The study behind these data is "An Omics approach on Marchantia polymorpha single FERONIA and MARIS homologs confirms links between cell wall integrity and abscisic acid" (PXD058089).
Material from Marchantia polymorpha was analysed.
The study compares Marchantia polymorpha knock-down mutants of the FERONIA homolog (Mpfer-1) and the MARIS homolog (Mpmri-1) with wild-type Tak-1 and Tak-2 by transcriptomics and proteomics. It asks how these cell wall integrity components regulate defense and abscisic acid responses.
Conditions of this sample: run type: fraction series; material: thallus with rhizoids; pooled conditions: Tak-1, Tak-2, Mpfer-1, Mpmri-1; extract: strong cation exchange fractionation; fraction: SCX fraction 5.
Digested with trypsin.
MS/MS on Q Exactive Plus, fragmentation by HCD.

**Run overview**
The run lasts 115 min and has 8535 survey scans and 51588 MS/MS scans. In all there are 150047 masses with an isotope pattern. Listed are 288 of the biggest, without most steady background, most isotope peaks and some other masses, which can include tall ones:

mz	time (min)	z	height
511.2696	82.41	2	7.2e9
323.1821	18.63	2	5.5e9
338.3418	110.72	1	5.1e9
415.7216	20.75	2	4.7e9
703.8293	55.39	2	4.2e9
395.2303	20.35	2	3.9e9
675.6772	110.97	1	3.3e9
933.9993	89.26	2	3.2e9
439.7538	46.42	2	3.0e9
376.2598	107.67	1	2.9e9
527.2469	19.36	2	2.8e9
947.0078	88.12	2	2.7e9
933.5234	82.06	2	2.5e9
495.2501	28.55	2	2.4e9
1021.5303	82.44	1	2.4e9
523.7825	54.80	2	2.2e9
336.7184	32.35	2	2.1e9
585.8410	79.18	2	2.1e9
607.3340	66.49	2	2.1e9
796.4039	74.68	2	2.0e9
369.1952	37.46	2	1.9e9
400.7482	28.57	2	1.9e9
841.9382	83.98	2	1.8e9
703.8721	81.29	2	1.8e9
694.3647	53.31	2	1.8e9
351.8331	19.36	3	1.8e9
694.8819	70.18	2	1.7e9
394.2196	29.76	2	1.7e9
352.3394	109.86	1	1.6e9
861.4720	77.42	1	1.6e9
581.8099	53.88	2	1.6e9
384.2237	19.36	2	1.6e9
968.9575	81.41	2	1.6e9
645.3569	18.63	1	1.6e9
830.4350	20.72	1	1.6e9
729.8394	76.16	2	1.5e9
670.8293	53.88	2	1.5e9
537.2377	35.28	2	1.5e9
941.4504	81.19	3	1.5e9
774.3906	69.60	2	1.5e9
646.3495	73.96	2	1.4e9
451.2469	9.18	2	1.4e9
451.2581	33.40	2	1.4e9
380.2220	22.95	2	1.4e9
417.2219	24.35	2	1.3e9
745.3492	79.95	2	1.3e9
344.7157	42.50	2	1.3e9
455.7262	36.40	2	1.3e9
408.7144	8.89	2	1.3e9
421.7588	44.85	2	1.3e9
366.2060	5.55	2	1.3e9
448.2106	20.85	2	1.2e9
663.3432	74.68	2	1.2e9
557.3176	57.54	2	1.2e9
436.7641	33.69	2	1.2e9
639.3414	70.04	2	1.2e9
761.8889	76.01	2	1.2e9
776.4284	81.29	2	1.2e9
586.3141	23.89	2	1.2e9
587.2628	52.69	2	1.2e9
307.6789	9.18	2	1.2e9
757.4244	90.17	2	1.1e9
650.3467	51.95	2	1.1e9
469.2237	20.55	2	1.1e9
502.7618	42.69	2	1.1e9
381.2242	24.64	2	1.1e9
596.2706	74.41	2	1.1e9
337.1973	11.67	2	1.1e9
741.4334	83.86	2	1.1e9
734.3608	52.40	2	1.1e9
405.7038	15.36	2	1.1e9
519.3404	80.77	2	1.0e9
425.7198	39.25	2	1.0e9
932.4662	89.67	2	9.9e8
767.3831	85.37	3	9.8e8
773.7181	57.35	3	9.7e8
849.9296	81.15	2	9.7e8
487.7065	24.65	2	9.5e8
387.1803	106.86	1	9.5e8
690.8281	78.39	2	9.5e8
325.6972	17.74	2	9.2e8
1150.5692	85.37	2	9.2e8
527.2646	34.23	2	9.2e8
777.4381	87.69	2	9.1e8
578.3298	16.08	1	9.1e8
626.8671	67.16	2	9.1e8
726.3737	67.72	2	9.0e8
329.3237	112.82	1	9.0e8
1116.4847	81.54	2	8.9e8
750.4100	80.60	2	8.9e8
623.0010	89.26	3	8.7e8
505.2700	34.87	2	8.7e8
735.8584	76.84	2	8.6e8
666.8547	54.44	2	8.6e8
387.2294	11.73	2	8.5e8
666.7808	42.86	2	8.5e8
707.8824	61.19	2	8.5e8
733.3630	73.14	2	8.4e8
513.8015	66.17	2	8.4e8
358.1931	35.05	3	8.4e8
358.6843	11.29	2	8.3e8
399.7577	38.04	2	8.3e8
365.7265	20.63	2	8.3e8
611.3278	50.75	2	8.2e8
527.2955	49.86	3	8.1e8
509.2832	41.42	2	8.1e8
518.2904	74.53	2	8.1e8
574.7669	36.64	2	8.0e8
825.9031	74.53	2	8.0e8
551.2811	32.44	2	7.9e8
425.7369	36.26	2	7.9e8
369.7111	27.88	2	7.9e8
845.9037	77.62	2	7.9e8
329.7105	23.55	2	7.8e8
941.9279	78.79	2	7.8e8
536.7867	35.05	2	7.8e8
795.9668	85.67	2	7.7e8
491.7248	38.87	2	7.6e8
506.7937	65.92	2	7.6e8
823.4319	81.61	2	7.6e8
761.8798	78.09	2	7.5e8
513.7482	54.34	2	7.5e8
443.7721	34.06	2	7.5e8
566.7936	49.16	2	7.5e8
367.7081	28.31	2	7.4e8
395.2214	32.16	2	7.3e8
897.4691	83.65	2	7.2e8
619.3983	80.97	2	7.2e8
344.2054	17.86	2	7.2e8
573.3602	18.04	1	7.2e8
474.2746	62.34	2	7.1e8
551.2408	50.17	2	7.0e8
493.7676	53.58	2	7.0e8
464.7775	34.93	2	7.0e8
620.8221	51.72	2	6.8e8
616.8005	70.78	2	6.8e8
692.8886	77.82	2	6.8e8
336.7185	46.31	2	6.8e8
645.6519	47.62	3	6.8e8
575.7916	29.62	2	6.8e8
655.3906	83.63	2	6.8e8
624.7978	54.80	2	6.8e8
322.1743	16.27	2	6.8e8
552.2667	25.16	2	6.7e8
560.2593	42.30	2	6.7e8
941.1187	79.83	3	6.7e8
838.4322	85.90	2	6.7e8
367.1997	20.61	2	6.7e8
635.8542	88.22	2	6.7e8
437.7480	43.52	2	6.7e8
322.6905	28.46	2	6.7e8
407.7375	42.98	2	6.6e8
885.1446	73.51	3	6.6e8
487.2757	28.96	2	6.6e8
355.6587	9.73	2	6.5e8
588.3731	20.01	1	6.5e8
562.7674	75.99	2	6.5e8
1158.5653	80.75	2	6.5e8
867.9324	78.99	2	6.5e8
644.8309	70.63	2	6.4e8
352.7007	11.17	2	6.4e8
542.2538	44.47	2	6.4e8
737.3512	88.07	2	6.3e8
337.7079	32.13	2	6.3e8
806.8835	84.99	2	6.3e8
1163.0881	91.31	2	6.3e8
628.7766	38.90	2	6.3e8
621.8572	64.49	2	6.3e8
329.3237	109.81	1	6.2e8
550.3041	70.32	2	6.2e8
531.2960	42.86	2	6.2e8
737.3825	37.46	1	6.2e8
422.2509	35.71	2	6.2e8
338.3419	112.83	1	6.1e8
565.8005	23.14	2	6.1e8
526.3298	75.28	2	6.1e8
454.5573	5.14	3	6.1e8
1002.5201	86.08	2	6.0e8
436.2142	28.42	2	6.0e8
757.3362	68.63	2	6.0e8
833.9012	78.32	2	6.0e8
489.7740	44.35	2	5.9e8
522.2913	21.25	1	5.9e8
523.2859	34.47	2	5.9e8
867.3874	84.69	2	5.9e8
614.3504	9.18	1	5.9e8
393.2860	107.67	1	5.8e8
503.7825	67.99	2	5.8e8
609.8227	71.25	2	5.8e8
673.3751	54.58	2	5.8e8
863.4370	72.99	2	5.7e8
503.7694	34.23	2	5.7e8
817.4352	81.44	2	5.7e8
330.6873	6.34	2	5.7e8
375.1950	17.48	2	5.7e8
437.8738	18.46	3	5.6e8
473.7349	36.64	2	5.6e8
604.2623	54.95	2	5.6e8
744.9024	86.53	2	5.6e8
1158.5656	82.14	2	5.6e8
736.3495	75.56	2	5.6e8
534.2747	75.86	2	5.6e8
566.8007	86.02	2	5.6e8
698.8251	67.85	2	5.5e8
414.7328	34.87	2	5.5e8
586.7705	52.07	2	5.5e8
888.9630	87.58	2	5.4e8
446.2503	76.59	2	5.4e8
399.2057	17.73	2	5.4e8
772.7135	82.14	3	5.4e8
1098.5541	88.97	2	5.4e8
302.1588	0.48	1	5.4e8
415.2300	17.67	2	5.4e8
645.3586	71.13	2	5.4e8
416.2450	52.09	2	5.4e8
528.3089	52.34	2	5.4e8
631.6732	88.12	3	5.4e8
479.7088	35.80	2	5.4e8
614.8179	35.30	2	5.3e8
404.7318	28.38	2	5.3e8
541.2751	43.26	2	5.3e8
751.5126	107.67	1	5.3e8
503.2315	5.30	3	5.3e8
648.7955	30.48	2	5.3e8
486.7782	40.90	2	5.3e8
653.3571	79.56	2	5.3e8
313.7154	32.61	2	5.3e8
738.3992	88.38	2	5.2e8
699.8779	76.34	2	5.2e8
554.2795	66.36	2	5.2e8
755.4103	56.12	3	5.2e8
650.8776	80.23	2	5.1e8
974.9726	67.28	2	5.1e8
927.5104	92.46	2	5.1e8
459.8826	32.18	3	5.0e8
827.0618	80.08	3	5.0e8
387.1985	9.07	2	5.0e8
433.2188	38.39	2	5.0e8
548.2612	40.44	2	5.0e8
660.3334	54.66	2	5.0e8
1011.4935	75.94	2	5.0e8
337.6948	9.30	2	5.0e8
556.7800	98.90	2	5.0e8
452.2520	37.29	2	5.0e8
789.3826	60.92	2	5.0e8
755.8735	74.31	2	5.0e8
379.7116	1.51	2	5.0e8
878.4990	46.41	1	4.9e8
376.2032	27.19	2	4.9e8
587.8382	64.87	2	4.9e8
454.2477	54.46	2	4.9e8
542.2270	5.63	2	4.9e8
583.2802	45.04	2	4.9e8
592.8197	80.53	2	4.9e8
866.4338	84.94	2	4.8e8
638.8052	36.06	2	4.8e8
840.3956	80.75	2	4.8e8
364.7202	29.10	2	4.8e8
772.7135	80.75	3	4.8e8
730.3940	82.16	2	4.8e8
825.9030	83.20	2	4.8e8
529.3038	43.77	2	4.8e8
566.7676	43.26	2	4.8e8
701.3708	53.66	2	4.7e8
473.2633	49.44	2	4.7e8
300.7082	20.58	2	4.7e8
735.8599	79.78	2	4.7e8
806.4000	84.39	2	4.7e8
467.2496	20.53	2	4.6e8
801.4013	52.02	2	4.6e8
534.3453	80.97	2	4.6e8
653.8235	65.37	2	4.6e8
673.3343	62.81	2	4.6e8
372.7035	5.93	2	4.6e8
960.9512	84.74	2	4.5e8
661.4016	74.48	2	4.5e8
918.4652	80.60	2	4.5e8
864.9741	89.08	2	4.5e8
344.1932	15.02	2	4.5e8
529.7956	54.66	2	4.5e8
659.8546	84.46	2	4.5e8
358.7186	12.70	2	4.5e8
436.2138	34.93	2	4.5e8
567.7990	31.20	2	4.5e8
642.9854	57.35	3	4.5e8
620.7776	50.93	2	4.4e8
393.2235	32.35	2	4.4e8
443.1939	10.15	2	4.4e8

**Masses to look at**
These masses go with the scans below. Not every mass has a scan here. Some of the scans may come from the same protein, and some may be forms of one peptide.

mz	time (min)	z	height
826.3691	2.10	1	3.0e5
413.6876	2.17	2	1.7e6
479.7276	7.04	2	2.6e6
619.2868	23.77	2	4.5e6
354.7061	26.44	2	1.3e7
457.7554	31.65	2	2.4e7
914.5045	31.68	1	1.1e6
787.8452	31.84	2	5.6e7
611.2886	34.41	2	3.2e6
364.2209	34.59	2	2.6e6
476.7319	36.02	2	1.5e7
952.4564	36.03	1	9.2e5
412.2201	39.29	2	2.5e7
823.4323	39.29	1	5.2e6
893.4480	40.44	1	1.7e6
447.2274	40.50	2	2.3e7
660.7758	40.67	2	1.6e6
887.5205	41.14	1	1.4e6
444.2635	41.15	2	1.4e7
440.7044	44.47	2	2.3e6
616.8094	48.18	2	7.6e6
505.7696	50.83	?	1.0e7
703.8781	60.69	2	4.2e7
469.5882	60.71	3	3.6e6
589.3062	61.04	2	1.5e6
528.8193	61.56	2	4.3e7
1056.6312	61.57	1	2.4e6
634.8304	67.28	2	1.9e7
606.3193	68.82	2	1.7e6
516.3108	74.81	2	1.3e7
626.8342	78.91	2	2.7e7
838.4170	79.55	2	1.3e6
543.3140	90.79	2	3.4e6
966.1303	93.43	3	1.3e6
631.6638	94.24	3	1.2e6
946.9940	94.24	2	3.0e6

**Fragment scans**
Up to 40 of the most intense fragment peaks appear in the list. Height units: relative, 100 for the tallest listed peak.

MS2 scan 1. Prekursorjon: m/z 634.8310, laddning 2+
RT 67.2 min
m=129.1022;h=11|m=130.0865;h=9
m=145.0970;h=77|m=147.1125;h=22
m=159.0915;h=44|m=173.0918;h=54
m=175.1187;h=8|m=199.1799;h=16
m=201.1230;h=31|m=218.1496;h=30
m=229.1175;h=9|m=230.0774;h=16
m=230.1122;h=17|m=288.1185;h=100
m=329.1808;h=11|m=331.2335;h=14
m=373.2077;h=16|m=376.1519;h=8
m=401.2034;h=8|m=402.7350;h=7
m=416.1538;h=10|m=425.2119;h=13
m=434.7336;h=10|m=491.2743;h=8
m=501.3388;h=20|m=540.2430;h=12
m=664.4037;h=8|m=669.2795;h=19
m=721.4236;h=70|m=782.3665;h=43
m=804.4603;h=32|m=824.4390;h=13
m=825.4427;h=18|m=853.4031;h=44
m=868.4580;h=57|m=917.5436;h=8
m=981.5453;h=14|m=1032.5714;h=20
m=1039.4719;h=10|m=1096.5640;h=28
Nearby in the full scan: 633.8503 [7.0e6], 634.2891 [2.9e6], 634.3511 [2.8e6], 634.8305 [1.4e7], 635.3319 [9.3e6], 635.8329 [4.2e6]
First choice: TADIM(+15.99)GYGLIAK (prob. 99%)
From: phosphoenolpyruvate carboxylase (Mp_1g16440, A0AAF6AQT8)
Fragment matches:
y1 147.1125
y2 218.1496
y3 331.2335
y5 501.3388
y6 664.4037
y7 721.4236
y8 868.4580
y8(2+) 434.7336
y9 981.5453
y9(2+) 491.2743
y10 1096.5640
b2 173.0918
b3 288.1185
b4 401.2034
y1-H2O 129.1022
y1-NH3 130.0865
y2-NH3 201.1230
y8-CH4SO 804.4603
y8-CH4SO(2+) 402.7350
y9-CH4SO 917.5436
y10-CH4SO 1032.5714
a2 145.0970
a4 373.2077
internal DI 229.1175
internal DIM(+15.99) 376.1519
Further peaks fit a co-eluting peptide: DNWALEDSYR (2+, m/z 634.78): y1 175.1187, b2 230.0774, b3 416.1538, y3 425.2119, y4 540.2430, y5 669.2795, y6 782.3665, y7 853.4031

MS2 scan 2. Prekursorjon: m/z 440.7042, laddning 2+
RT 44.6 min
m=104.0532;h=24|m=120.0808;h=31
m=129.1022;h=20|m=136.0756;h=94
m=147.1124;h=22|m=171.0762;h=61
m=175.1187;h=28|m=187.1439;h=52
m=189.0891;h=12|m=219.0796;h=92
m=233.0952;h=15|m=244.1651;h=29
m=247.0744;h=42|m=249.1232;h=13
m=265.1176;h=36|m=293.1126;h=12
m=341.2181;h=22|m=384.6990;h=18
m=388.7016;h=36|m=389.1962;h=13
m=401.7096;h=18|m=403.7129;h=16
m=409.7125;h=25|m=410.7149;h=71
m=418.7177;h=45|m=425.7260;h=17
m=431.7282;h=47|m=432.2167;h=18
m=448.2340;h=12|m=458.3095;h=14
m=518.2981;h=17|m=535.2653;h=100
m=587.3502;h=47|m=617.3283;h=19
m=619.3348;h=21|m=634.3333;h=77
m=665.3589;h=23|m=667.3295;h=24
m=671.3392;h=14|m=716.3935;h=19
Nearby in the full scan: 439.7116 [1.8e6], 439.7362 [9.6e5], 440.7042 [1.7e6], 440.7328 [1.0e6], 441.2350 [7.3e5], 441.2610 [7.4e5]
First choice: DMVSLC(+57.02)R (prob. 95%)
From: FAD dependent oxidoreductase domain-containing protein (AXG93_3545s1080, A0A176VVW4)
Fragment matches:
y1 175.1187
y3 448.2340
y4 535.2653
y5 634.3333
b2 247.0744
a2 219.0796
M immonium 104.0532

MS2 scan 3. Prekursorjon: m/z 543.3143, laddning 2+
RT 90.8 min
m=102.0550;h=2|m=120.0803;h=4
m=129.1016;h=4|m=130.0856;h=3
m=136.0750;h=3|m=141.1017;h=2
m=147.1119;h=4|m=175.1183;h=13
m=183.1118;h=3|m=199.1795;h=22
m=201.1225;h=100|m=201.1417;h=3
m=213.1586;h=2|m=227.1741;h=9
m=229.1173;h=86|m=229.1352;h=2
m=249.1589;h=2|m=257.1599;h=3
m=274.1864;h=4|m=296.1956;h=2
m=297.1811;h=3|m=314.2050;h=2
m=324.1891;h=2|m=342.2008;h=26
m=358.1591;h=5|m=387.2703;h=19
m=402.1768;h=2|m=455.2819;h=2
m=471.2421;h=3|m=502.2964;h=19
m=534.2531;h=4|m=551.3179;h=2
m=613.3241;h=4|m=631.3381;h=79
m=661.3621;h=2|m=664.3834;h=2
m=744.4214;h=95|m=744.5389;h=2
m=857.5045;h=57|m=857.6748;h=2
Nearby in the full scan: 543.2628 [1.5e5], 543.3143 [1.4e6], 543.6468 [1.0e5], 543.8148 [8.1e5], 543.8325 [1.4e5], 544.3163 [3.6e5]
First choice: DLLIEDLVR (prob. 80%); alternatively LDILEDIVR (prob. 15%)
From: phosphoenolpyruvate carboxylase (Mp_1g16440, A0AAF6AQT8), if the peptide is right
Fragment matches, assuming the first:
y1 175.1183
y2 274.1864
y3 387.2703
y4 502.2964
y5 631.3381
y6 744.4214
y7 857.5045
b2 229.1173
b3 342.2008
b4 455.2819
y2-NH3 257.1599
y5-H2O 613.3241
b3-H2O 324.1891
a2 201.1225
a3 314.2050
internal LL-CO 199.1795
internal LV 213.1586
internal LL 227.1741
internal IED 358.1591
internal LIED 471.2421
E immonium 102.0550

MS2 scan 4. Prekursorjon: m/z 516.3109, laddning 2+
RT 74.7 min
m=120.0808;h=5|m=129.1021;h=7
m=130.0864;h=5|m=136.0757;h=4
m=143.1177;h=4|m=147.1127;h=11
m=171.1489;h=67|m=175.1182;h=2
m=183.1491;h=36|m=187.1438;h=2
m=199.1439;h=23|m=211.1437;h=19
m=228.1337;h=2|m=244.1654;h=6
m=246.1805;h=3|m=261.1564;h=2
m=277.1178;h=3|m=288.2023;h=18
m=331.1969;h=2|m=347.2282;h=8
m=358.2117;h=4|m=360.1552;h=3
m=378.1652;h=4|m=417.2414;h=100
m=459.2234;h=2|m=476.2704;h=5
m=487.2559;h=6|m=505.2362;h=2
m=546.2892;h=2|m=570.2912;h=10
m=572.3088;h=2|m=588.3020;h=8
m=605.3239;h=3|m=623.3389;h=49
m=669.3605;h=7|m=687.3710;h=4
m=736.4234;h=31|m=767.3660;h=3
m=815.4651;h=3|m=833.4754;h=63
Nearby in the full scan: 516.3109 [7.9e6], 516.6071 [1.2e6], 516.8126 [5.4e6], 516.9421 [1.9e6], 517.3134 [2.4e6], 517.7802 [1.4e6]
First choice: VVPLFETVK (prob. 99%)
From: phosphoenolpyruvate carboxylase (Mp_1g16440, A0AAF6AQT8)
Fragment matches:
y1 147.1127
y2 246.1805
y3 347.2282
y4 476.2704
y5 623.3389
y6 736.4234
y7 833.4754
y7(2+) 417.2414
b2 199.1439
y1-H2O 129.1021
y1-NH3 130.0864
y5-H2O 605.3239
y7-H2O 815.4651
a2 171.1489
internal PL-CO 183.1491
internal PL 211.1437
internal FE 277.1178
internal PLF 358.2117
internal FET-H2O 360.1552
internal FET 378.1652
internal PLFE 487.2559
internal PLFET 588.3020
internal PLFETV 687.3710
F immonium 120.0808

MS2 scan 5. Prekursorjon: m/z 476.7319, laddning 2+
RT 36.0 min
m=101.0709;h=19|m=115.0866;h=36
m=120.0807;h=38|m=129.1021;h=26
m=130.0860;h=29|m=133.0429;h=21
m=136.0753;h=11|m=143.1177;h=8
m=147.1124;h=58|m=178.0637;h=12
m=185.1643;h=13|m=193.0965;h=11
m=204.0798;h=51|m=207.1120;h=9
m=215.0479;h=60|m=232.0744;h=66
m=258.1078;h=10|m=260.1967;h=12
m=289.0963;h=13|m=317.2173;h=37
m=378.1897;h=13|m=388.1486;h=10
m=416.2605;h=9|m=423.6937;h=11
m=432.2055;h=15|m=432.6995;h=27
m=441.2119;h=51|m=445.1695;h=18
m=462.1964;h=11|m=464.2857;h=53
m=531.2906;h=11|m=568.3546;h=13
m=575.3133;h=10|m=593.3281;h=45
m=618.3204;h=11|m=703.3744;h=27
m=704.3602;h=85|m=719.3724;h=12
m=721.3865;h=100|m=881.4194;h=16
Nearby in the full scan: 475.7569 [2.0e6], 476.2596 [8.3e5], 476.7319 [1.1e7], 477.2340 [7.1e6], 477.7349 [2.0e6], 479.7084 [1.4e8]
First choice: AC(+57.02)QEFGIK (prob. 99%)
From: phosphoenolpyruvate carboxylase (Mp_1g16440, A0AAF6AQT8)
Fragment matches:
y1 147.1124
y2 260.1967
y3 317.2173
y4 464.2857
y5 593.3281
y6 721.3865
y7 881.4194
y7(2+) 441.2119
b2 232.0744
y1-H2O 129.1021
y1-NH3 130.0860
y5-H2O 575.3133
y6-H2O 703.3744
y6-NH3 704.3602
y7-H2O(2+) 432.2055
y7-NH3(2+) 432.6995
a2 204.0798
internal QE 258.1078
internal C(+57.02)Q 289.0963
internal QEFG 462.1964
Q immonium 101.0709
F immonium 120.0807
C(cam) immonium 133.0429

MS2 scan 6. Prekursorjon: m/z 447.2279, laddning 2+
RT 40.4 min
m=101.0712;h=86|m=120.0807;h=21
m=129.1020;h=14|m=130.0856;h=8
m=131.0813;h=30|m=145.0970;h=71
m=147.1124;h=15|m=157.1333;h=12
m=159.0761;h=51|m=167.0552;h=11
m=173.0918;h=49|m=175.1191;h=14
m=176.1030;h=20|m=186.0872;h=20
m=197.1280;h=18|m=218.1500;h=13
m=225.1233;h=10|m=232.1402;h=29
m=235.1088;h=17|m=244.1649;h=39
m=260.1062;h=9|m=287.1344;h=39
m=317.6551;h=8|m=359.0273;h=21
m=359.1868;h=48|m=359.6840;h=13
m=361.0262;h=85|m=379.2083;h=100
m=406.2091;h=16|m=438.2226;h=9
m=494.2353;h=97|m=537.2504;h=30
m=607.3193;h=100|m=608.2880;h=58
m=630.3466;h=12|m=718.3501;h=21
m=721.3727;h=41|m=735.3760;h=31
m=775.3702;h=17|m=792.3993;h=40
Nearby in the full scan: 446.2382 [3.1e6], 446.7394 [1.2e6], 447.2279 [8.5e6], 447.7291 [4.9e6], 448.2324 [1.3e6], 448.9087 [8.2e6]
First choice: TGQLDFGR (prob. 99%)
From: FAD dependent oxidoreductase domain-containing protein (AXG93_3545s1080, A0A176VVW4)
Fragment matches:
y1 175.1191
y2 232.1402
y3 379.2083
y4 494.2353
y5 607.3193
y6 735.3760
y7 792.3993
b2 159.0761
b3 287.1344
y6-NH3 718.3501
y6-H2O(2+) 359.1868
y7-NH3 775.3702
a2 131.0813
parent-H2O(2+) 438.2226
internal GQ 186.0872
Q immonium 101.0712
F immonium 120.0807

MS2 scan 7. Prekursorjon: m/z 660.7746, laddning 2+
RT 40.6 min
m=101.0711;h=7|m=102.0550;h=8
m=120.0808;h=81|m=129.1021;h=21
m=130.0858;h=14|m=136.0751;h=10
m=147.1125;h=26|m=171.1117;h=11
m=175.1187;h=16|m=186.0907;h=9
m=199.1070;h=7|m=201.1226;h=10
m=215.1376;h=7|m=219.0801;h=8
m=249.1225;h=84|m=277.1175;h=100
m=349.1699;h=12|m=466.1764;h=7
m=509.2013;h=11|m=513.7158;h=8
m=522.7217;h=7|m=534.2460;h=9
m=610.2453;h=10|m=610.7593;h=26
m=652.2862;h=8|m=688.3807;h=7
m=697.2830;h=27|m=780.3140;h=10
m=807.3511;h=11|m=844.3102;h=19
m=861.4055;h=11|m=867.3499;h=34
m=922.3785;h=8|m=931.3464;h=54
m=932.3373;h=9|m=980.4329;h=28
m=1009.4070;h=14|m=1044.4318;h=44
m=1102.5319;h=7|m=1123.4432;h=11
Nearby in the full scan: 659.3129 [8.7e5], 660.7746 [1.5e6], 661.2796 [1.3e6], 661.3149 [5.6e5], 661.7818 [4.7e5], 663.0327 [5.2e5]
First choice: FELSM(+15.99)STC(+57.02)SDK (prob. 99%)
From: phosphoenolpyruvate carboxylase (Mp_1g16440, A0AAF6AQT8)
Fragment matches:
y1 147.1125
y3 349.1699
y4 509.2013
y5 610.2453
y6 697.2830
y7 844.3102
y8 931.3464
y8(2+) 466.1764
y9 1044.4318
y9(2+) 522.7217
b2 277.1175
y1-H2O 129.1021
y1-NH3 130.0858
y7-CH4SO 780.3140
y8-CH4SO 867.3499
y9-CH4SO 980.4329
y9-H2O(2+) 513.7158
a2 249.1225
internal LS 201.1226
E immonium 102.0550
F immonium 120.0808

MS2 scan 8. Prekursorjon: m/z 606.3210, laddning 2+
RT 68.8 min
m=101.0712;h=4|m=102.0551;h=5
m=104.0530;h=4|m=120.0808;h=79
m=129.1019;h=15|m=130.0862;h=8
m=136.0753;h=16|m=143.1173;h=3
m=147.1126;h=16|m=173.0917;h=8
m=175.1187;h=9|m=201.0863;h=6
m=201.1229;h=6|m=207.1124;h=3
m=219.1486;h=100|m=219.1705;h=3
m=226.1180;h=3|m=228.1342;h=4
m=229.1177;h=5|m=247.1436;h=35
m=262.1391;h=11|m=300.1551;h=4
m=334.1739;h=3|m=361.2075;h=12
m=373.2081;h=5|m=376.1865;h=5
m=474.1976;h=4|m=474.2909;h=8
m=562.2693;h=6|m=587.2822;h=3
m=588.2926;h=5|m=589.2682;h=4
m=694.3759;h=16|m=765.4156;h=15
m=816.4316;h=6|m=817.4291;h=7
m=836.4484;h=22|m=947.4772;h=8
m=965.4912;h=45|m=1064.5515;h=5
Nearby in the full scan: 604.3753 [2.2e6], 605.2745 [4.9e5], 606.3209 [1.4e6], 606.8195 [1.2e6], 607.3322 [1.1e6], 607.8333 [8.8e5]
First choice: FVEAAGYLVDK (prob. 99%)
From: Carotenoid cleavage dioxygenase (Mp_6g15090, A0AAF6BS75)
Fragment matches:
y1 147.1126
y2 262.1391
y3 361.2075
y4 474.2909
y6 694.3759
y7 765.4156
y8 836.4484
y9 965.4912
y10 1064.5515
b2 247.1436
b3 376.1865
y1-H2O 129.1019
y1-NH3 130.0862
y9-H2O 947.4772
a2 219.1486
internal EA-CO 173.0917
internal EA 201.0863
internal VE-CO 201.1229
internal VE 229.1177
internal VEA 300.1551
internal GYL 334.1739
E immonium 102.0551
F immonium 120.0808
Y immonium 136.0753

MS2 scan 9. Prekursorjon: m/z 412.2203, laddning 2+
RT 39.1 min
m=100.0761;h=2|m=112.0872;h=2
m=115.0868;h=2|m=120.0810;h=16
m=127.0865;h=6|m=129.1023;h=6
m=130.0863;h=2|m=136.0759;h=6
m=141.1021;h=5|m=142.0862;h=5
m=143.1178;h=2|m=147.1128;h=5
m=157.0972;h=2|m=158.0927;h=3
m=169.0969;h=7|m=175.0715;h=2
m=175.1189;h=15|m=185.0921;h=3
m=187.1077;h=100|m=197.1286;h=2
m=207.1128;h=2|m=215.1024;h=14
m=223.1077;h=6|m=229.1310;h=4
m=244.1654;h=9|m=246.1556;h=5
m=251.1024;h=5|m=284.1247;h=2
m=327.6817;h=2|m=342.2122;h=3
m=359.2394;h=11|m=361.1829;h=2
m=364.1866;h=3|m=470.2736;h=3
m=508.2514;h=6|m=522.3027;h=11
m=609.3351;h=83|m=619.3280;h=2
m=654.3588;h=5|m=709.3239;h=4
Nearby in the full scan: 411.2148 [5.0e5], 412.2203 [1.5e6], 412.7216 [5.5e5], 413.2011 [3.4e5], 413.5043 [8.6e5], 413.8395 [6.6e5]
First choice: DVSYLAR (prob. 95%)
From: phosphoenolpyruvate carboxylase (Mp_1g16440, A0AAF6AQT8)
Fragment matches:
y1 175.1189
y2 246.1556
y3 359.2394
y4 522.3027
y5 609.3351
b2 215.1024
y1-NH3 158.0927
y2-NH3 229.1310
y3-NH3 342.2122
b3-H2O 284.1247
a2 187.1077
internal SY-CO 223.1077
internal SY 251.1024
internal SYL 364.1866
R-NH3 immonium 112.0872
Y immonium 136.0759

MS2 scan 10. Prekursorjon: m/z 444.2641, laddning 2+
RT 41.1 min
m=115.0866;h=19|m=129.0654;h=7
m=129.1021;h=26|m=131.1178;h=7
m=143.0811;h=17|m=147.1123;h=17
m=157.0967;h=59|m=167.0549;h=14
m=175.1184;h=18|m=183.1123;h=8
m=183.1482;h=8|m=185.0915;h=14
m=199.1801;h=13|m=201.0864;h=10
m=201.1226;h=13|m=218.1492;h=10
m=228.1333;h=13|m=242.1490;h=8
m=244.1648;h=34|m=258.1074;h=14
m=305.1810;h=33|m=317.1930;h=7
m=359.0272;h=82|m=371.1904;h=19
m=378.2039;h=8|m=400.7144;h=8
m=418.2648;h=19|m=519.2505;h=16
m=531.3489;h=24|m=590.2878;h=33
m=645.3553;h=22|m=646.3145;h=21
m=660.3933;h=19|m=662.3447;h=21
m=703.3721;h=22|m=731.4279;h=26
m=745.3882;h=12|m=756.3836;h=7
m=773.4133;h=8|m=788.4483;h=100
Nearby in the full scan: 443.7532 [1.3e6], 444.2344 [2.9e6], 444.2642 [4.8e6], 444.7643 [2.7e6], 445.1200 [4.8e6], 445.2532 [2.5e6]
First choice: VGAELISAK (prob. 99%)
From: FAD dependent oxidoreductase domain-containing protein (AXG93_3545s1080, A0A176VVW4)
Fragment matches:
y1 147.1123
y2 218.1492
y3 305.1810
y4 418.2648
y5 531.3489
y6 660.3933
y7 731.4279
y8 788.4483
b2 157.0967
b3 228.1333
y2-NH3 201.1226
a2 129.1021
internal GA 129.0654
internal AE 201.0864
internal GAE 258.1074
internal GAEL 371.1904

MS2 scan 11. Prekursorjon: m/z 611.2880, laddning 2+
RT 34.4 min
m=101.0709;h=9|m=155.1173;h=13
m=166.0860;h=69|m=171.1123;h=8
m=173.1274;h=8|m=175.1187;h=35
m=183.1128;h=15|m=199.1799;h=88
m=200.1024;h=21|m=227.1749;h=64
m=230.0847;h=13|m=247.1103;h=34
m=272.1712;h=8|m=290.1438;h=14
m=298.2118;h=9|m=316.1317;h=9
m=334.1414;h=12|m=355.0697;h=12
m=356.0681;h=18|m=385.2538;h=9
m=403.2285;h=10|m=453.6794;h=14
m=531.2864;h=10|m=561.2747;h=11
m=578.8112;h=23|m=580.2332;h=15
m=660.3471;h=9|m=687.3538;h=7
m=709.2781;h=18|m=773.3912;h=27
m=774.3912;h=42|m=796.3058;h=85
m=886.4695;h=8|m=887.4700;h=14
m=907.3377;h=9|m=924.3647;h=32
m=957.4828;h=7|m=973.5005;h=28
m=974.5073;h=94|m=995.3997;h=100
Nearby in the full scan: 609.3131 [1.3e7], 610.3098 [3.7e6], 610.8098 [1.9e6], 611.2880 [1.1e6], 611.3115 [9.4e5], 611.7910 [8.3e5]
First choice: LLAQSEC(+57.02)NMR (prob. 99%)
From: phosphoenolpyruvate carboxylase (Mp_1g16440, A0AAF6AQT8)
Fragment matches:
y1 175.1187
y4 580.2332
y5 709.2781
y6 796.3058
y7 924.3647
y8 995.3997
b2 227.1749
b3 298.2118
y7-NH3 907.3377
y7-H2O(2+) 453.6794
a2 199.1799
internal AQ 200.1024
Q immonium 101.0709
Further peaks fit a co-eluting peptide: VM(+15.99)SINQQIDR (2+, m/z 610.31): b2 247.1103, y2 290.1438, b3 334.1414, y3 403.2285, y4 531.2864, y6 773.3912, y7 886.4695, y8 973.5005

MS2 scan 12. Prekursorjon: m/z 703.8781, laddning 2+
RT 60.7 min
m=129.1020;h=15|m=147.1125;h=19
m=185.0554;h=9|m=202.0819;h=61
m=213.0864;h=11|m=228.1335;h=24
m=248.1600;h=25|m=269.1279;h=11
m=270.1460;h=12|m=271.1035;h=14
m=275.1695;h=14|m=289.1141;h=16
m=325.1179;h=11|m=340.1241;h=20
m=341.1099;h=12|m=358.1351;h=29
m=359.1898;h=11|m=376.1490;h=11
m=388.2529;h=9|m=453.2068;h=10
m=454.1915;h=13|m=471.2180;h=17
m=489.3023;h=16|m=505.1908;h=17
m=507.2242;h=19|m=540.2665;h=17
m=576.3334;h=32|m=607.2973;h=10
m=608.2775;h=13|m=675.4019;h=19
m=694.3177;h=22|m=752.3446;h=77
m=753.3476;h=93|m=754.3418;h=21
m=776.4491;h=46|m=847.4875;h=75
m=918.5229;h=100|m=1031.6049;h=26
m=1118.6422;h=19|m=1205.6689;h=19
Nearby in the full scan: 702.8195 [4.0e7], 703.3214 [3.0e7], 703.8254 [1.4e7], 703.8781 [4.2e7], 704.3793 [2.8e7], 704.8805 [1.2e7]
First choice: SNSSLAATVSTLQK (prob. 99%)
From: FAD dependent oxidoreductase domain-containing protein (AXG93_3545s1080, A0A176VVW4)
Fragment matches:
y1 147.1125
y2 275.1695
y3 388.2529
y4 489.3023
y5 576.3334
y6 675.4019
y7 776.4491
y8 847.4875
y9 918.5229
y10 1031.6049
y11 1118.6422
y12 1205.6689
b2 202.0819
b3 289.1141
b4 376.1490
y1-H2O 129.1020
b2-NH3 185.0554
b3-H2O 271.1035
b4-H2O 358.1351
b5-H2O 471.2180
internal SSLA 359.1898

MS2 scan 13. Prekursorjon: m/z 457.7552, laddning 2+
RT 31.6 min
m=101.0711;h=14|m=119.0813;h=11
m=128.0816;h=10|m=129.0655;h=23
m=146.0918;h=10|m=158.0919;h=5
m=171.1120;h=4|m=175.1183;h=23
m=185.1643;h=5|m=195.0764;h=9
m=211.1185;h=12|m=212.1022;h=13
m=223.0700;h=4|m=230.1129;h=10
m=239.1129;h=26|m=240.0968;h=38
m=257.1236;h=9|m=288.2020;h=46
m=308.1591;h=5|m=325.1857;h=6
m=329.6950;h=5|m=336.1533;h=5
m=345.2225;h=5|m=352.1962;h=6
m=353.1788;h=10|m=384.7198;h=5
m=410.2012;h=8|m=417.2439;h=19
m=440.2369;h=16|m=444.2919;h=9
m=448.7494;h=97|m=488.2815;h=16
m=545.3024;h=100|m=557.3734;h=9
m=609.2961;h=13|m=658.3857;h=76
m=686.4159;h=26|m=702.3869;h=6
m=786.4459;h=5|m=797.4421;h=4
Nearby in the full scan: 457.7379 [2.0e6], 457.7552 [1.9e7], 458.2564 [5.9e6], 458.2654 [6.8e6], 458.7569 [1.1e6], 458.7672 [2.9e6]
First choice: QQLGAEIR (prob. 99%)
From: phosphoenolpyruvate carboxylase (Mp_1g16440, A0AAF6AQT8)
Fragment matches:
y1 175.1183
y2 288.2020
y3 417.2439
y4 488.2815
y5 545.3024
y6 658.3857
y6(2+) 329.6950
y7 786.4459
b2 257.1236
y1-NH3 158.0919
y7-H2O(2+) 384.7198
b2-H2O 239.1129
b2-NH3 240.0968
b3-H2O 352.1962
b3-NH3 353.1788
b4-NH3 410.2012
b6-H2O 609.2961
a1 101.0711
parent-H2O(2+) 448.7494
internal GA 129.0655
internal LG 171.1120
Further peaks fit a co-eluting peptide: TQEIVVAR (2+, m/z 458.27): b2 230.1129, y3 345.2225, y4 444.2919, y5 557.3734, y6 686.4159

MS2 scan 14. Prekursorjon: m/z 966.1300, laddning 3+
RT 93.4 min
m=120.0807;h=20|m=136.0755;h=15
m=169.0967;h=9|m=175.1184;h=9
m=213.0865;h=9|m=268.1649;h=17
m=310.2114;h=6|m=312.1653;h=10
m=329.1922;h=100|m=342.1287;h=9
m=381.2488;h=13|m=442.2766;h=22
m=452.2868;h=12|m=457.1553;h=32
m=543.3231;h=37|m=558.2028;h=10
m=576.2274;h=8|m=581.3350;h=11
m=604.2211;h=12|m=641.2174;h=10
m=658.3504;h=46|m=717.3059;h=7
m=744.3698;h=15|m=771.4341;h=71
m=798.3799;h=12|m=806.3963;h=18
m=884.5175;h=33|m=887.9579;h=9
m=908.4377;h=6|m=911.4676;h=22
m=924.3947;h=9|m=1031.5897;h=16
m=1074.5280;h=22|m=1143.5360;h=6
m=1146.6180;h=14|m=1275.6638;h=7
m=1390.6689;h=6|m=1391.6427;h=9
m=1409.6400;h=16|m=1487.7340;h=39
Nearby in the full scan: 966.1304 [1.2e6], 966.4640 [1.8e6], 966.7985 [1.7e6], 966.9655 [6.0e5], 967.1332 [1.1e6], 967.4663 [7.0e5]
First choice: APVLAEGC(+57.02)LYSM(+15.99)TPDEDFIIDTLPGR (prob. 99%)
From: FAD dependent oxidoreductase domain-containing protein (AXG93_3545s1080, A0A176VVW4)
Fragment matches:
y1 175.1184
y3 329.1922
y4 442.2766
y5 543.3231
y6 658.3504
y7 771.4341
y8 884.5175
y9 1031.5897
y10 1146.6180
y11 1275.6638
y13 1487.7340
y13(2+) 744.3698
b2 169.0967
b3 268.1649
b4 381.2488
b5 452.2868
b8 798.3799
b9 911.4676
b10 1074.5280
b13 1409.6400
y3-NH3 312.1653
b13-H2O 1391.6427
internal PD 213.0865
internal PVL 310.2114
internal PDE 342.1287
internal PDED 457.1553
internal PDEDF 604.2211
internal PDEDFI 717.3059
F immonium 120.0807
Y immonium 136.0755

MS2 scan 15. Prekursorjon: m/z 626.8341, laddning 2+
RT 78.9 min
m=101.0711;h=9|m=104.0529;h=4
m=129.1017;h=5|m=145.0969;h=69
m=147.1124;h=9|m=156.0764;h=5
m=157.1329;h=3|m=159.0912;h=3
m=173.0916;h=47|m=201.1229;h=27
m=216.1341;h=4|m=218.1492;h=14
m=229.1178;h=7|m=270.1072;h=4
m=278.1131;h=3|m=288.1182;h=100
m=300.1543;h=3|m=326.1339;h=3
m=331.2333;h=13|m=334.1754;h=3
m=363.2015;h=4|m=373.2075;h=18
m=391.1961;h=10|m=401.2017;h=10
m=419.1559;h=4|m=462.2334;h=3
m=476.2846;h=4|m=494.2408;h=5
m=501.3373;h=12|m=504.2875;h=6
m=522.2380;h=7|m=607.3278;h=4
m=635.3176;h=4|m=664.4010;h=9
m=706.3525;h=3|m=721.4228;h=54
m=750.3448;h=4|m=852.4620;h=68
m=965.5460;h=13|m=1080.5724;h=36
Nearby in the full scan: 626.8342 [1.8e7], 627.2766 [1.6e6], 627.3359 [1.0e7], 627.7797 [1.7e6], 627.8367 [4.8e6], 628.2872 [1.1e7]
Against scan 1, the neutral mass is about 15.99 Da lighter. Shared peaks include scan 1's b3, b4, y1, y2, y3, y5, y6 and y7. Moved by the same mass: that scan's y8 to 852.4620, y9 to 965.5460, y10 to 1080.5724.
First choice: TADIMGYGLIAK (prob. 99%)
From: phosphoenolpyruvate carboxylase (Mp_1g16440, A0AAF6AQT8)
Fragment matches:
y1 147.1124
y2 218.1492
y3 331.2333
y5 501.3373
y6 664.4010
y7 721.4228
y8 852.4620
y9 965.5460
y10 1080.5724
b2 173.0916
b3 288.1182
b4 401.2017
y1-H2O 129.1017
y2-NH3 201.1229
b3-H2O 270.1072
a2 145.0969
a4 373.2075
internal DI 229.1178
internal GYG 278.1131
internal ADI 300.1543
internal YGL 334.1754
internal GYGL 391.1961
M immonium 104.0529

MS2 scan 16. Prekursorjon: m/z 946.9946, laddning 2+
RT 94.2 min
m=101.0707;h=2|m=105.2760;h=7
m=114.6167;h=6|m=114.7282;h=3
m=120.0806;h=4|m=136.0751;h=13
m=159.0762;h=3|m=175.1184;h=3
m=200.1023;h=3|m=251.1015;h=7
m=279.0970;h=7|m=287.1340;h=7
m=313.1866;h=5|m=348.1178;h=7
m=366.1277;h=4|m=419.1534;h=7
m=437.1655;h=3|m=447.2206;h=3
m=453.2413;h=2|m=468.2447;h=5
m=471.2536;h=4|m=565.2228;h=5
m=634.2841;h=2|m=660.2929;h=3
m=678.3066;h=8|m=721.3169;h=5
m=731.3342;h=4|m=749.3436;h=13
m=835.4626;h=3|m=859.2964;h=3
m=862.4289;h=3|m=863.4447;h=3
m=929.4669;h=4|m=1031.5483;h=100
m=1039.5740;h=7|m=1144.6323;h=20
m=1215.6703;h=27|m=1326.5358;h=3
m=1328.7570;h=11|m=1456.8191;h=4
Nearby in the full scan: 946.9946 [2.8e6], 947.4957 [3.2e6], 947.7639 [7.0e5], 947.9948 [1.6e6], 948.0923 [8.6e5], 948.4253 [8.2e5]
First choice: DYSAQLAIPAAEEFVLR (prob. 99%)
From: FAD dependent oxidoreductase domain-containing protein (AXG93_3545s1080, A0A176VVW4)
Fragment matches:
y1 175.1184
y9 1031.5483
y10 1144.6323
y11 1215.6703
y12 1328.7570
y13 1456.8191
b2 279.0970
b3 366.1277
b4 437.1655
b5 565.2228
b6 678.3066
b7 749.3436
b8 862.4289
b3-H2O 348.1178
b4-H2O 419.1534
b6-H2O 660.2929
b7-H2O 731.3342
a2 251.1015
internal SA 159.0762
internal AQ 200.1023
internal SAQ 287.1340
internal AQL 313.1866
Q immonium 101.0707
F immonium 120.0806
Y immonium 136.0751

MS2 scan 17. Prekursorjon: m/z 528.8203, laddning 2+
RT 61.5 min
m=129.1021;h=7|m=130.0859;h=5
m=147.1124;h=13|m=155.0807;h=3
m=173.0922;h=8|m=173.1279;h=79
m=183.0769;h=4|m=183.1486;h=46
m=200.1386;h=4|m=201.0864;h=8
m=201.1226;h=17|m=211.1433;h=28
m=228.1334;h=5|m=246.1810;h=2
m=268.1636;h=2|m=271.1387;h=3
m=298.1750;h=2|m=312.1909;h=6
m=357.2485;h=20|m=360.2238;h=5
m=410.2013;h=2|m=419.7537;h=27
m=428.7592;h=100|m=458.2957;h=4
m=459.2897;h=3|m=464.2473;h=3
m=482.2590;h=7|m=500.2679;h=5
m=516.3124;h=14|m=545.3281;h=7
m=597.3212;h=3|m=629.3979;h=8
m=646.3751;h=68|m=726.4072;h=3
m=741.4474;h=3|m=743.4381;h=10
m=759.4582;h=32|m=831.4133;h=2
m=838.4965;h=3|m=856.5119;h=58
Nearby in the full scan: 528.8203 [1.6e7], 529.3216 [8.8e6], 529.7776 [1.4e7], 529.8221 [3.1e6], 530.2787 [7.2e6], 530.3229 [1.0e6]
First choice: SLPLTSTPIK (prob. 99%)
From: phosphoenolpyruvate carboxylase (Mp_1g16440, A0AAF6AQT8)
Fragment matches:
y1 147.1124
y3 357.2485
y4 458.2957
y5 545.3281
y6 646.3751
y7 759.4582
y8 856.5119
y8(2+) 428.7592
b2 201.1226
b3 298.1750
y1-H2O 129.1021
y1-NH3 130.0859
y7-H2O 741.4474
y8-H2O 838.4965
y8-H2O(2+) 419.7537
a2 173.1279
internal LP-CO 183.1486
internal LP 211.1433
internal PLT 312.1909
internal PLTST 500.2679
internal PLTSTP 597.3212

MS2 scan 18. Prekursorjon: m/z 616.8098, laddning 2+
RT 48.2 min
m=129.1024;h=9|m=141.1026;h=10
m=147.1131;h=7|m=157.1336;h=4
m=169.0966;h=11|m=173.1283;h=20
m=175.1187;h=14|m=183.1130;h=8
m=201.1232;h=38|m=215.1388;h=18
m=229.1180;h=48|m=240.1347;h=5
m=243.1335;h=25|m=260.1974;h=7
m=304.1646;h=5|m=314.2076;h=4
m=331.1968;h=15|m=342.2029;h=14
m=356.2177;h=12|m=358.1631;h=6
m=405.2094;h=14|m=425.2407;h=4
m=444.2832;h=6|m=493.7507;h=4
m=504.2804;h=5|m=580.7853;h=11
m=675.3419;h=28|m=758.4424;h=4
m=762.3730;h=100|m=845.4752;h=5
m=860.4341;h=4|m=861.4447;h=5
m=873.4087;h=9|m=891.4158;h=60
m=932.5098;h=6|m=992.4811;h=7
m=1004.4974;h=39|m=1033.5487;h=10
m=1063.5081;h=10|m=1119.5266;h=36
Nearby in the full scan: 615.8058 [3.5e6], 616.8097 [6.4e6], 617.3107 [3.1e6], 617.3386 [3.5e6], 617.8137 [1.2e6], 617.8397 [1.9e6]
First choice: IDLESGNVTER (prob. 99%)
From: Carotenoid cleavage dioxygenase (Mp_6g15090, A0AAF6BS75)
Fragment matches:
y1 175.1187
y2 304.1646
y3 405.2094
y4 504.2804
y6 675.3419
y7 762.3730
y8 891.4158
y9 1004.4974
y10 1119.5266
b2 229.1180
b3 342.2029
y8-H2O 873.4087
y9-H2O(2+) 493.7507
a2 201.1232
a3 314.2076
internal LE-CO 215.1388
internal LE 243.1335
internal DLE 358.1631
Further peaks fit a co-eluting peptide: SLTSSSAGVLPSK (2+, m/z 617.34): y1 147.1131, y3 331.1968, y4 444.2832, y8 758.4424, y9 845.4752, y10 932.5098, y11 1033.5487

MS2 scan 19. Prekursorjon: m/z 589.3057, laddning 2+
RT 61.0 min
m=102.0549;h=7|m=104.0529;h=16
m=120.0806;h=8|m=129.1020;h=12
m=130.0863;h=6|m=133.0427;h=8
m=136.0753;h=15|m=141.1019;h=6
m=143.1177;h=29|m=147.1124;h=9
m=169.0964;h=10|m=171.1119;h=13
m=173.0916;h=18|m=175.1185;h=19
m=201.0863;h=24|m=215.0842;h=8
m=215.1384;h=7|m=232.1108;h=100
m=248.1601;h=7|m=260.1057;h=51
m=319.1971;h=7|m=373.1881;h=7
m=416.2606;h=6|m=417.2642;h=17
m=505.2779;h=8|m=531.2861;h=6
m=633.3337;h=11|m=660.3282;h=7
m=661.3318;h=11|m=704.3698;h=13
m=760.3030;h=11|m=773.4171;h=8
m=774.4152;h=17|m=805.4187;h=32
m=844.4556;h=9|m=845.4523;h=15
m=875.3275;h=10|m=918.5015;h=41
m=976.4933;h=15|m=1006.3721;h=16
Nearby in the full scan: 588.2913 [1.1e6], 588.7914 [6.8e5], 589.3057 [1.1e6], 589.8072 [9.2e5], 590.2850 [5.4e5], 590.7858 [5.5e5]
First choice: C(+57.02)VITAGAWATK (prob. 99%)
From: FAD dependent oxidoreductase domain-containing protein (AXG93_3545s1080, A0A176VVW4)
Fragment matches:
y1 147.1124
y2 248.1601
y3 319.1971
y4 505.2779
y6 633.3337
y7 704.3698
y8 805.4187
y9 918.5015
b2 260.1057
b3 373.1881
y1-H2O 129.1020
y1-NH3 130.0863
a1 133.0427
a2 232.1108
internal TA 173.0916
internal IT 215.1384

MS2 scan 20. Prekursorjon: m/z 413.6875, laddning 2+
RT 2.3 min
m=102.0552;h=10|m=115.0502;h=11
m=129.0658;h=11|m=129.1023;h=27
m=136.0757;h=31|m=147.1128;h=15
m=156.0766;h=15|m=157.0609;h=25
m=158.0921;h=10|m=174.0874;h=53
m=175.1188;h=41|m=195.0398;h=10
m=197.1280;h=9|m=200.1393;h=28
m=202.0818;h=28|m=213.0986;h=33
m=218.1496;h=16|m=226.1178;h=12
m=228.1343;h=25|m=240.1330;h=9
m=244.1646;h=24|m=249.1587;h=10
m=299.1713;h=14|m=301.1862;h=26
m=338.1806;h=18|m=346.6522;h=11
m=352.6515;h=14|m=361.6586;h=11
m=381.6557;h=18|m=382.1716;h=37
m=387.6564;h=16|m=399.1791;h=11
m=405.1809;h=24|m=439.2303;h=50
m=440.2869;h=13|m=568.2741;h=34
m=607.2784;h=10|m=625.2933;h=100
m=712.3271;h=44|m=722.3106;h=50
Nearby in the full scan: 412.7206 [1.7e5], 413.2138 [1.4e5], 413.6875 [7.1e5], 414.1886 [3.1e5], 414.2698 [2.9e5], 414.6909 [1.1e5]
First choice: NSGETYR (prob. 99%)
From: tRNA (guanine-N(7)-)-methyltransferase (AXG93_2253s1190, A0A176VS63)
Fragment matches:
y1 175.1188
y2 338.1806
y3 439.2303
y4 568.2741
y5 625.2933
y6 712.3271
b2 202.0818
y1-NH3 158.0921
y5-H2O 607.2784
a2 174.0874
E immonium 102.0552
Y immonium 136.0757

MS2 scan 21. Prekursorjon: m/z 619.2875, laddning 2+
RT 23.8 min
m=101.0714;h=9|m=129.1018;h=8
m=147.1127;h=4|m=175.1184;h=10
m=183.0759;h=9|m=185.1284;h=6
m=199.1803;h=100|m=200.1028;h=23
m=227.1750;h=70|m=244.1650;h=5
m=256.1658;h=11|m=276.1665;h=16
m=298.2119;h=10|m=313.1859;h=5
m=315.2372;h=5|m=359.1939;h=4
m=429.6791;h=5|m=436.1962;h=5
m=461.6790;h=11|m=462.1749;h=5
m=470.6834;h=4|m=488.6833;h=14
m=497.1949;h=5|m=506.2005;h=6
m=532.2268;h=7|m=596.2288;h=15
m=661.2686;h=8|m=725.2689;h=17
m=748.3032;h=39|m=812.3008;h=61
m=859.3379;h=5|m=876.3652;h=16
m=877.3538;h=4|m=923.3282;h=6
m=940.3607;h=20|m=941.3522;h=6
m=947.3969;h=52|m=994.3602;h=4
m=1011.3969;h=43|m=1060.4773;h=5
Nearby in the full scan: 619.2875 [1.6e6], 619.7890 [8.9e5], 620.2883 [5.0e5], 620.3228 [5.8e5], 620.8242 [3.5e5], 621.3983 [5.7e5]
Compared with scan 11, this peptide measures about 16.00 Da heavier. The peaks in common include scan 11's b2, b3 and y1. Moved by the same mass: scan 11's y4 to 596.2288, y5 to 725.2689, y6 to 812.3008, y7 to 940.3607, y8 to 1011.3969.
First choice: LLAQSEC(+57.02)NM(+15.99)R (prob. 99%)
From: phosphoenolpyruvate carboxylase (Mp_1g16440, A0AAF6AQT8)
Fragment matches:
y1 175.1184
y3 436.1962
y4 596.2288
y5 725.2689
y6 812.3008
y7 940.3607
y7(2+) 470.6834
y8 1011.3969
y8(2+) 506.2005
b2 227.1750
b3 298.2119
y4-CH4SO 532.2268
y5-CH4SO 661.2686
y6-CH4SO 748.3032
y7-CH4SO 876.3652
y7-NH3 923.3282
y7-H2O(2+) 461.6790
y7-NH3(2+) 462.1749
y8-CH4SO 947.3969
y8-NH3 994.3602
y8-H2O(2+) 497.1949
y9-CH4SO 1060.4773
a2 199.1803
internal LA 185.1284
internal AQ 200.1028
internal LAQ 313.1859
Q immonium 101.0714

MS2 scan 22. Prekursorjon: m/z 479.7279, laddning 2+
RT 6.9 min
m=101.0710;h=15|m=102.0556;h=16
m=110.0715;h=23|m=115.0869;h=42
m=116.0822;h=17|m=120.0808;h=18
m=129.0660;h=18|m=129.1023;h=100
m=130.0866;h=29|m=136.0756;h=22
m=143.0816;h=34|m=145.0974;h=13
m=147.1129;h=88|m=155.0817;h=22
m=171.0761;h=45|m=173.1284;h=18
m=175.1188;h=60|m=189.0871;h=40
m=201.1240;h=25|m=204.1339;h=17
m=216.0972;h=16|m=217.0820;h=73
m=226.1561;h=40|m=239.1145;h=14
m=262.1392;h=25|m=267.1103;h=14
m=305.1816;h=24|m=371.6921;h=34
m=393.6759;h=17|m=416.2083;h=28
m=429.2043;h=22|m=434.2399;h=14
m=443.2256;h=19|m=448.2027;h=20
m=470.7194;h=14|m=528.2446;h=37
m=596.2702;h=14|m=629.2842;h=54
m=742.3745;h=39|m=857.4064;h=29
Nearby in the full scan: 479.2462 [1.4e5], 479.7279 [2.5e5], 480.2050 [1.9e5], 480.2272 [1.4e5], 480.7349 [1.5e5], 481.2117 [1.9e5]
First choice: TDLTHEDK (prob. 99%)
From: phosphoenolpyruvate carboxylase (Mp_1g16440, A0AAF6AQT8)
Fragment matches:
y1 147.1129
y2 262.1392
y4 528.2446
y5 629.2842
y6 742.3745
y6(2+) 371.6921
y7 857.4064
y7(2+) 429.2043
b2 217.0820
y1-H2O 129.1023
y1-NH3 130.0866
a2 189.0871
parent-H2O(2+) 470.7194
internal TH 239.1145
internal HE 267.1103
E immonium 102.0556
H immonium 110.0715

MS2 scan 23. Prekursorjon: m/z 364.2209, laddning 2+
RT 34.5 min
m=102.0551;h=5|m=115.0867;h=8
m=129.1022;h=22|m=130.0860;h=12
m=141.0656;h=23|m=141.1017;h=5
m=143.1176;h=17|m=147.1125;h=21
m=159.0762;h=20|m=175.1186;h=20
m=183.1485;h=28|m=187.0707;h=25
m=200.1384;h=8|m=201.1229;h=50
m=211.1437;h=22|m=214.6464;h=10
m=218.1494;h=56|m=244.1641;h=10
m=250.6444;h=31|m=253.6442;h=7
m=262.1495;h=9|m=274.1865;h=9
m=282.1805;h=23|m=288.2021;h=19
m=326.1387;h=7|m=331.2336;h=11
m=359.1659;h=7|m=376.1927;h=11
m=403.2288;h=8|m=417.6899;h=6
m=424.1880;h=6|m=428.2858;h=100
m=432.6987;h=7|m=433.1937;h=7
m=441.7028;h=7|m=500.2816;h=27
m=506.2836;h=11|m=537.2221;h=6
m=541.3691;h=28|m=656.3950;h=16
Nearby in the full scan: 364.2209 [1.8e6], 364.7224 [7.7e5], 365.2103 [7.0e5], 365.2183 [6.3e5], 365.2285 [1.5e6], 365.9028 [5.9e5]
First choice: ADIPIAK (prob. 99%)
From: phosphoenolpyruvate carboxylase (Mp_1g16440, A0AAF6AQT8)
Fragment matches:
y1 147.1125
y2 218.1494
y3 331.2336
y4 428.2858
y4(2+) 214.6464
y5 541.3691
y6 656.3950
b2 187.0707
y1-H2O 129.1022
y1-NH3 130.0860
y2-H2O 200.1384
y2-NH3 201.1229
a2 159.0762
internal IP-CO 183.1485
internal IP 211.1437
internal PIA 282.1805

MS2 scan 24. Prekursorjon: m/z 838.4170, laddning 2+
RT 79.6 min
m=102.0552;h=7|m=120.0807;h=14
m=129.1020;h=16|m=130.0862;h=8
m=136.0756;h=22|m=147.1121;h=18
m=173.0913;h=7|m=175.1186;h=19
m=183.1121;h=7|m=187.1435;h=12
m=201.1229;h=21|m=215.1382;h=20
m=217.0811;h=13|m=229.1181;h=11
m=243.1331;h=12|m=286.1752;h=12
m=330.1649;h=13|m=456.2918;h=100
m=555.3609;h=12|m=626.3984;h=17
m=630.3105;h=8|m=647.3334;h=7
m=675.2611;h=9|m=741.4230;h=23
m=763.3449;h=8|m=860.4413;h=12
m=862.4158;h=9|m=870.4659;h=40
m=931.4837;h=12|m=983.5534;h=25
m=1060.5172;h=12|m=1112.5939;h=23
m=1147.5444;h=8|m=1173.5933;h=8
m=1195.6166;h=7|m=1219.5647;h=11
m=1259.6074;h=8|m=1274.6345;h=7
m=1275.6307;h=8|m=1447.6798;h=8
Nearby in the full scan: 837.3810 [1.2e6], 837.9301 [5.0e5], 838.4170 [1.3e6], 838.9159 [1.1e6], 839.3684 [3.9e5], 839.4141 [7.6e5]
First choice: EVSTM(+15.99)ELEDAVPLAR (prob. 99%)
From: phosphoenolpyruvate carboxylase (Mp_1g16440, A0AAF6AQT8)
Fragment matches:
y1 175.1186
y4 456.2918
y5 555.3609
y6 626.3984
y7 741.4230
y8 870.4659
y9 983.5534
y10 1112.5939
b2 229.1181
b6-H2O 675.2611
a1 102.0552
a2 201.1229
internal EL-CO 215.1382
internal EL 243.1331

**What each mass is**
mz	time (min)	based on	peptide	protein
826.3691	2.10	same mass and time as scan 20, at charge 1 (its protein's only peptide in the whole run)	NSGETYR	tRNA (guanine-N(7)-)-methyltransferase (A0A176VS63) (rests on one peptide)
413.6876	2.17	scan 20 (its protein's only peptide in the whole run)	NSGETYR	tRNA (guanine-N(7)-)-methyltransferase (A0A176VS63) (rests on one peptide)
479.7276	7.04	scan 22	TDLTHEDK	phosphoenolpyruvate carboxylase (A0AAF6AQT8)
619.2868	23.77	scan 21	LLAQSEC(+57.02)NM(+15.99)R	phosphoenolpyruvate carboxylase (A0AAF6AQT8)
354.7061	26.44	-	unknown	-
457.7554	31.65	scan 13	QQLGAEIR	phosphoenolpyruvate carboxylase (A0AAF6AQT8)
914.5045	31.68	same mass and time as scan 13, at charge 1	QQLGAEIR	phosphoenolpyruvate carboxylase (A0AAF6AQT8)
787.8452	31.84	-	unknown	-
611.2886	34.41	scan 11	LLAQSEC(+57.02)NMR	phosphoenolpyruvate carboxylase (A0AAF6AQT8)
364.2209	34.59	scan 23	ADIPIAK	phosphoenolpyruvate carboxylase (A0AAF6AQT8)
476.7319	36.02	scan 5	AC(+57.02)QEFGIK	phosphoenolpyruvate carboxylase (A0AAF6AQT8)
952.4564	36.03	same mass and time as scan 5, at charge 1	AC(+57.02)QEFGIK	phosphoenolpyruvate carboxylase (A0AAF6AQT8)
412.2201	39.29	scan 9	DVSYLAR	phosphoenolpyruvate carboxylase (A0AAF6AQT8)
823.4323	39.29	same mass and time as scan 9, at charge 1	DVSYLAR	phosphoenolpyruvate carboxylase (A0AAF6AQT8)
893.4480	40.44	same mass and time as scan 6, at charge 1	TGQLDFGR	FAD dependent oxidoreductase domain-containing protein (A0A176VVW4)
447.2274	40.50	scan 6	TGQLDFGR	FAD dependent oxidoreductase domain-containing protein (A0A176VVW4)
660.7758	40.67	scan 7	FELSM(+15.99)STC(+57.02)SDK	phosphoenolpyruvate carboxylase (A0AAF6AQT8)
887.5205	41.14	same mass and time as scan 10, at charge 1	VGAELISAK	FAD dependent oxidoreductase domain-containing protein (A0A176VVW4)
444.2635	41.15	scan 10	VGAELISAK	FAD dependent oxidoreductase domain-containing protein (A0A176VVW4)
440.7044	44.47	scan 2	DMVSLC(+57.02)R	FAD dependent oxidoreductase domain-containing protein (A0A176VVW4)
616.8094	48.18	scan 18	IDLESGNVTER	Carotenoid cleavage dioxygenase (A0AAF6BS75)
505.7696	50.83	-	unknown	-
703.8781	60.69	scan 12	SNSSLAATVSTLQK	FAD dependent oxidoreductase domain-containing protein (A0A176VVW4)
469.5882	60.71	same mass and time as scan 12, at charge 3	SNSSLAATVSTLQK	FAD dependent oxidoreductase domain-containing protein (A0A176VVW4)
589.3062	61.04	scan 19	C(+57.02)VITAGAWATK	FAD dependent oxidoreductase domain-containing protein (A0A176VVW4)
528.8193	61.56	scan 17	SLPLTSTPIK	phosphoenolpyruvate carboxylase (A0AAF6AQT8)
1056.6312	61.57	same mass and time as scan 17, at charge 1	SLPLTSTPIK	phosphoenolpyruvate carboxylase (A0AAF6AQT8)
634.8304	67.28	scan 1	TADIM(+15.99)GYGLIAK	phosphoenolpyruvate carboxylase (A0AAF6AQT8)
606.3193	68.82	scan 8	FVEAAGYLVDK	Carotenoid cleavage dioxygenase (A0AAF6BS75)
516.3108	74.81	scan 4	VVPLFETVK	phosphoenolpyruvate carboxylase (A0AAF6AQT8)
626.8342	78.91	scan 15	TADIMGYGLIAK	phosphoenolpyruvate carboxylase (A0AAF6AQT8)
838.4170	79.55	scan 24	EVSTM(+15.99)ELEDAVPLAR	phosphoenolpyruvate carboxylase (A0AAF6AQT8)
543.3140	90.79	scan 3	DLLIEDLVR (uncertain)	phosphoenolpyruvate carboxylase (A0AAF6AQT8), if the peptide is right
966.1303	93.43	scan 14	APVLAEGC(+57.02)LYSM(+15.99)TPDEDFIIDTLPGR	FAD dependent oxidoreductase domain-containing protein (A0A176VVW4)
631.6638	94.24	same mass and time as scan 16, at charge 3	DYSAQLAIPAAEEFVLR	FAD dependent oxidoreductase domain-containing protein (A0A176VVW4)
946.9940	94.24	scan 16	DYSAQLAIPAAEEFVLR	FAD dependent oxidoreductase domain-containing protein (A0A176VVW4)

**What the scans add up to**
- Scans 1, 4, 5, 7, 9, 11, 13, 15, 17, 21, 22, 23 and 24: 11 peptides of phosphoenolpyruvate carboxylase (Mp_1g16440, A0AAF6AQT8). These scans cover residues 49-58, 76-90, 180-187, 251-260, 282-288, 304-314, 396-407, 678-686, 748-755, 956-962 and 974-981 of its 1060 residues. Scan 3 may belong here too.
- Scans 2, 6, 10, 12, 14, 16 and 19: 7 peptides of FAD dependent oxidoreductase domain-containing protein (AXG93_3545s1080, A0A176VVW4). These scans cover residues 148-156, 207-213, 294-310, 703-710, 712-725, 816-826 and 931-956 of its 1030 residues.
- Scans 8 and 18: 2 peptides of Carotenoid cleavage dioxygenase (Mp_6g15090, A0AAF6BS75). These scans cover residues 226-236 and 501-511 of its 653 residues.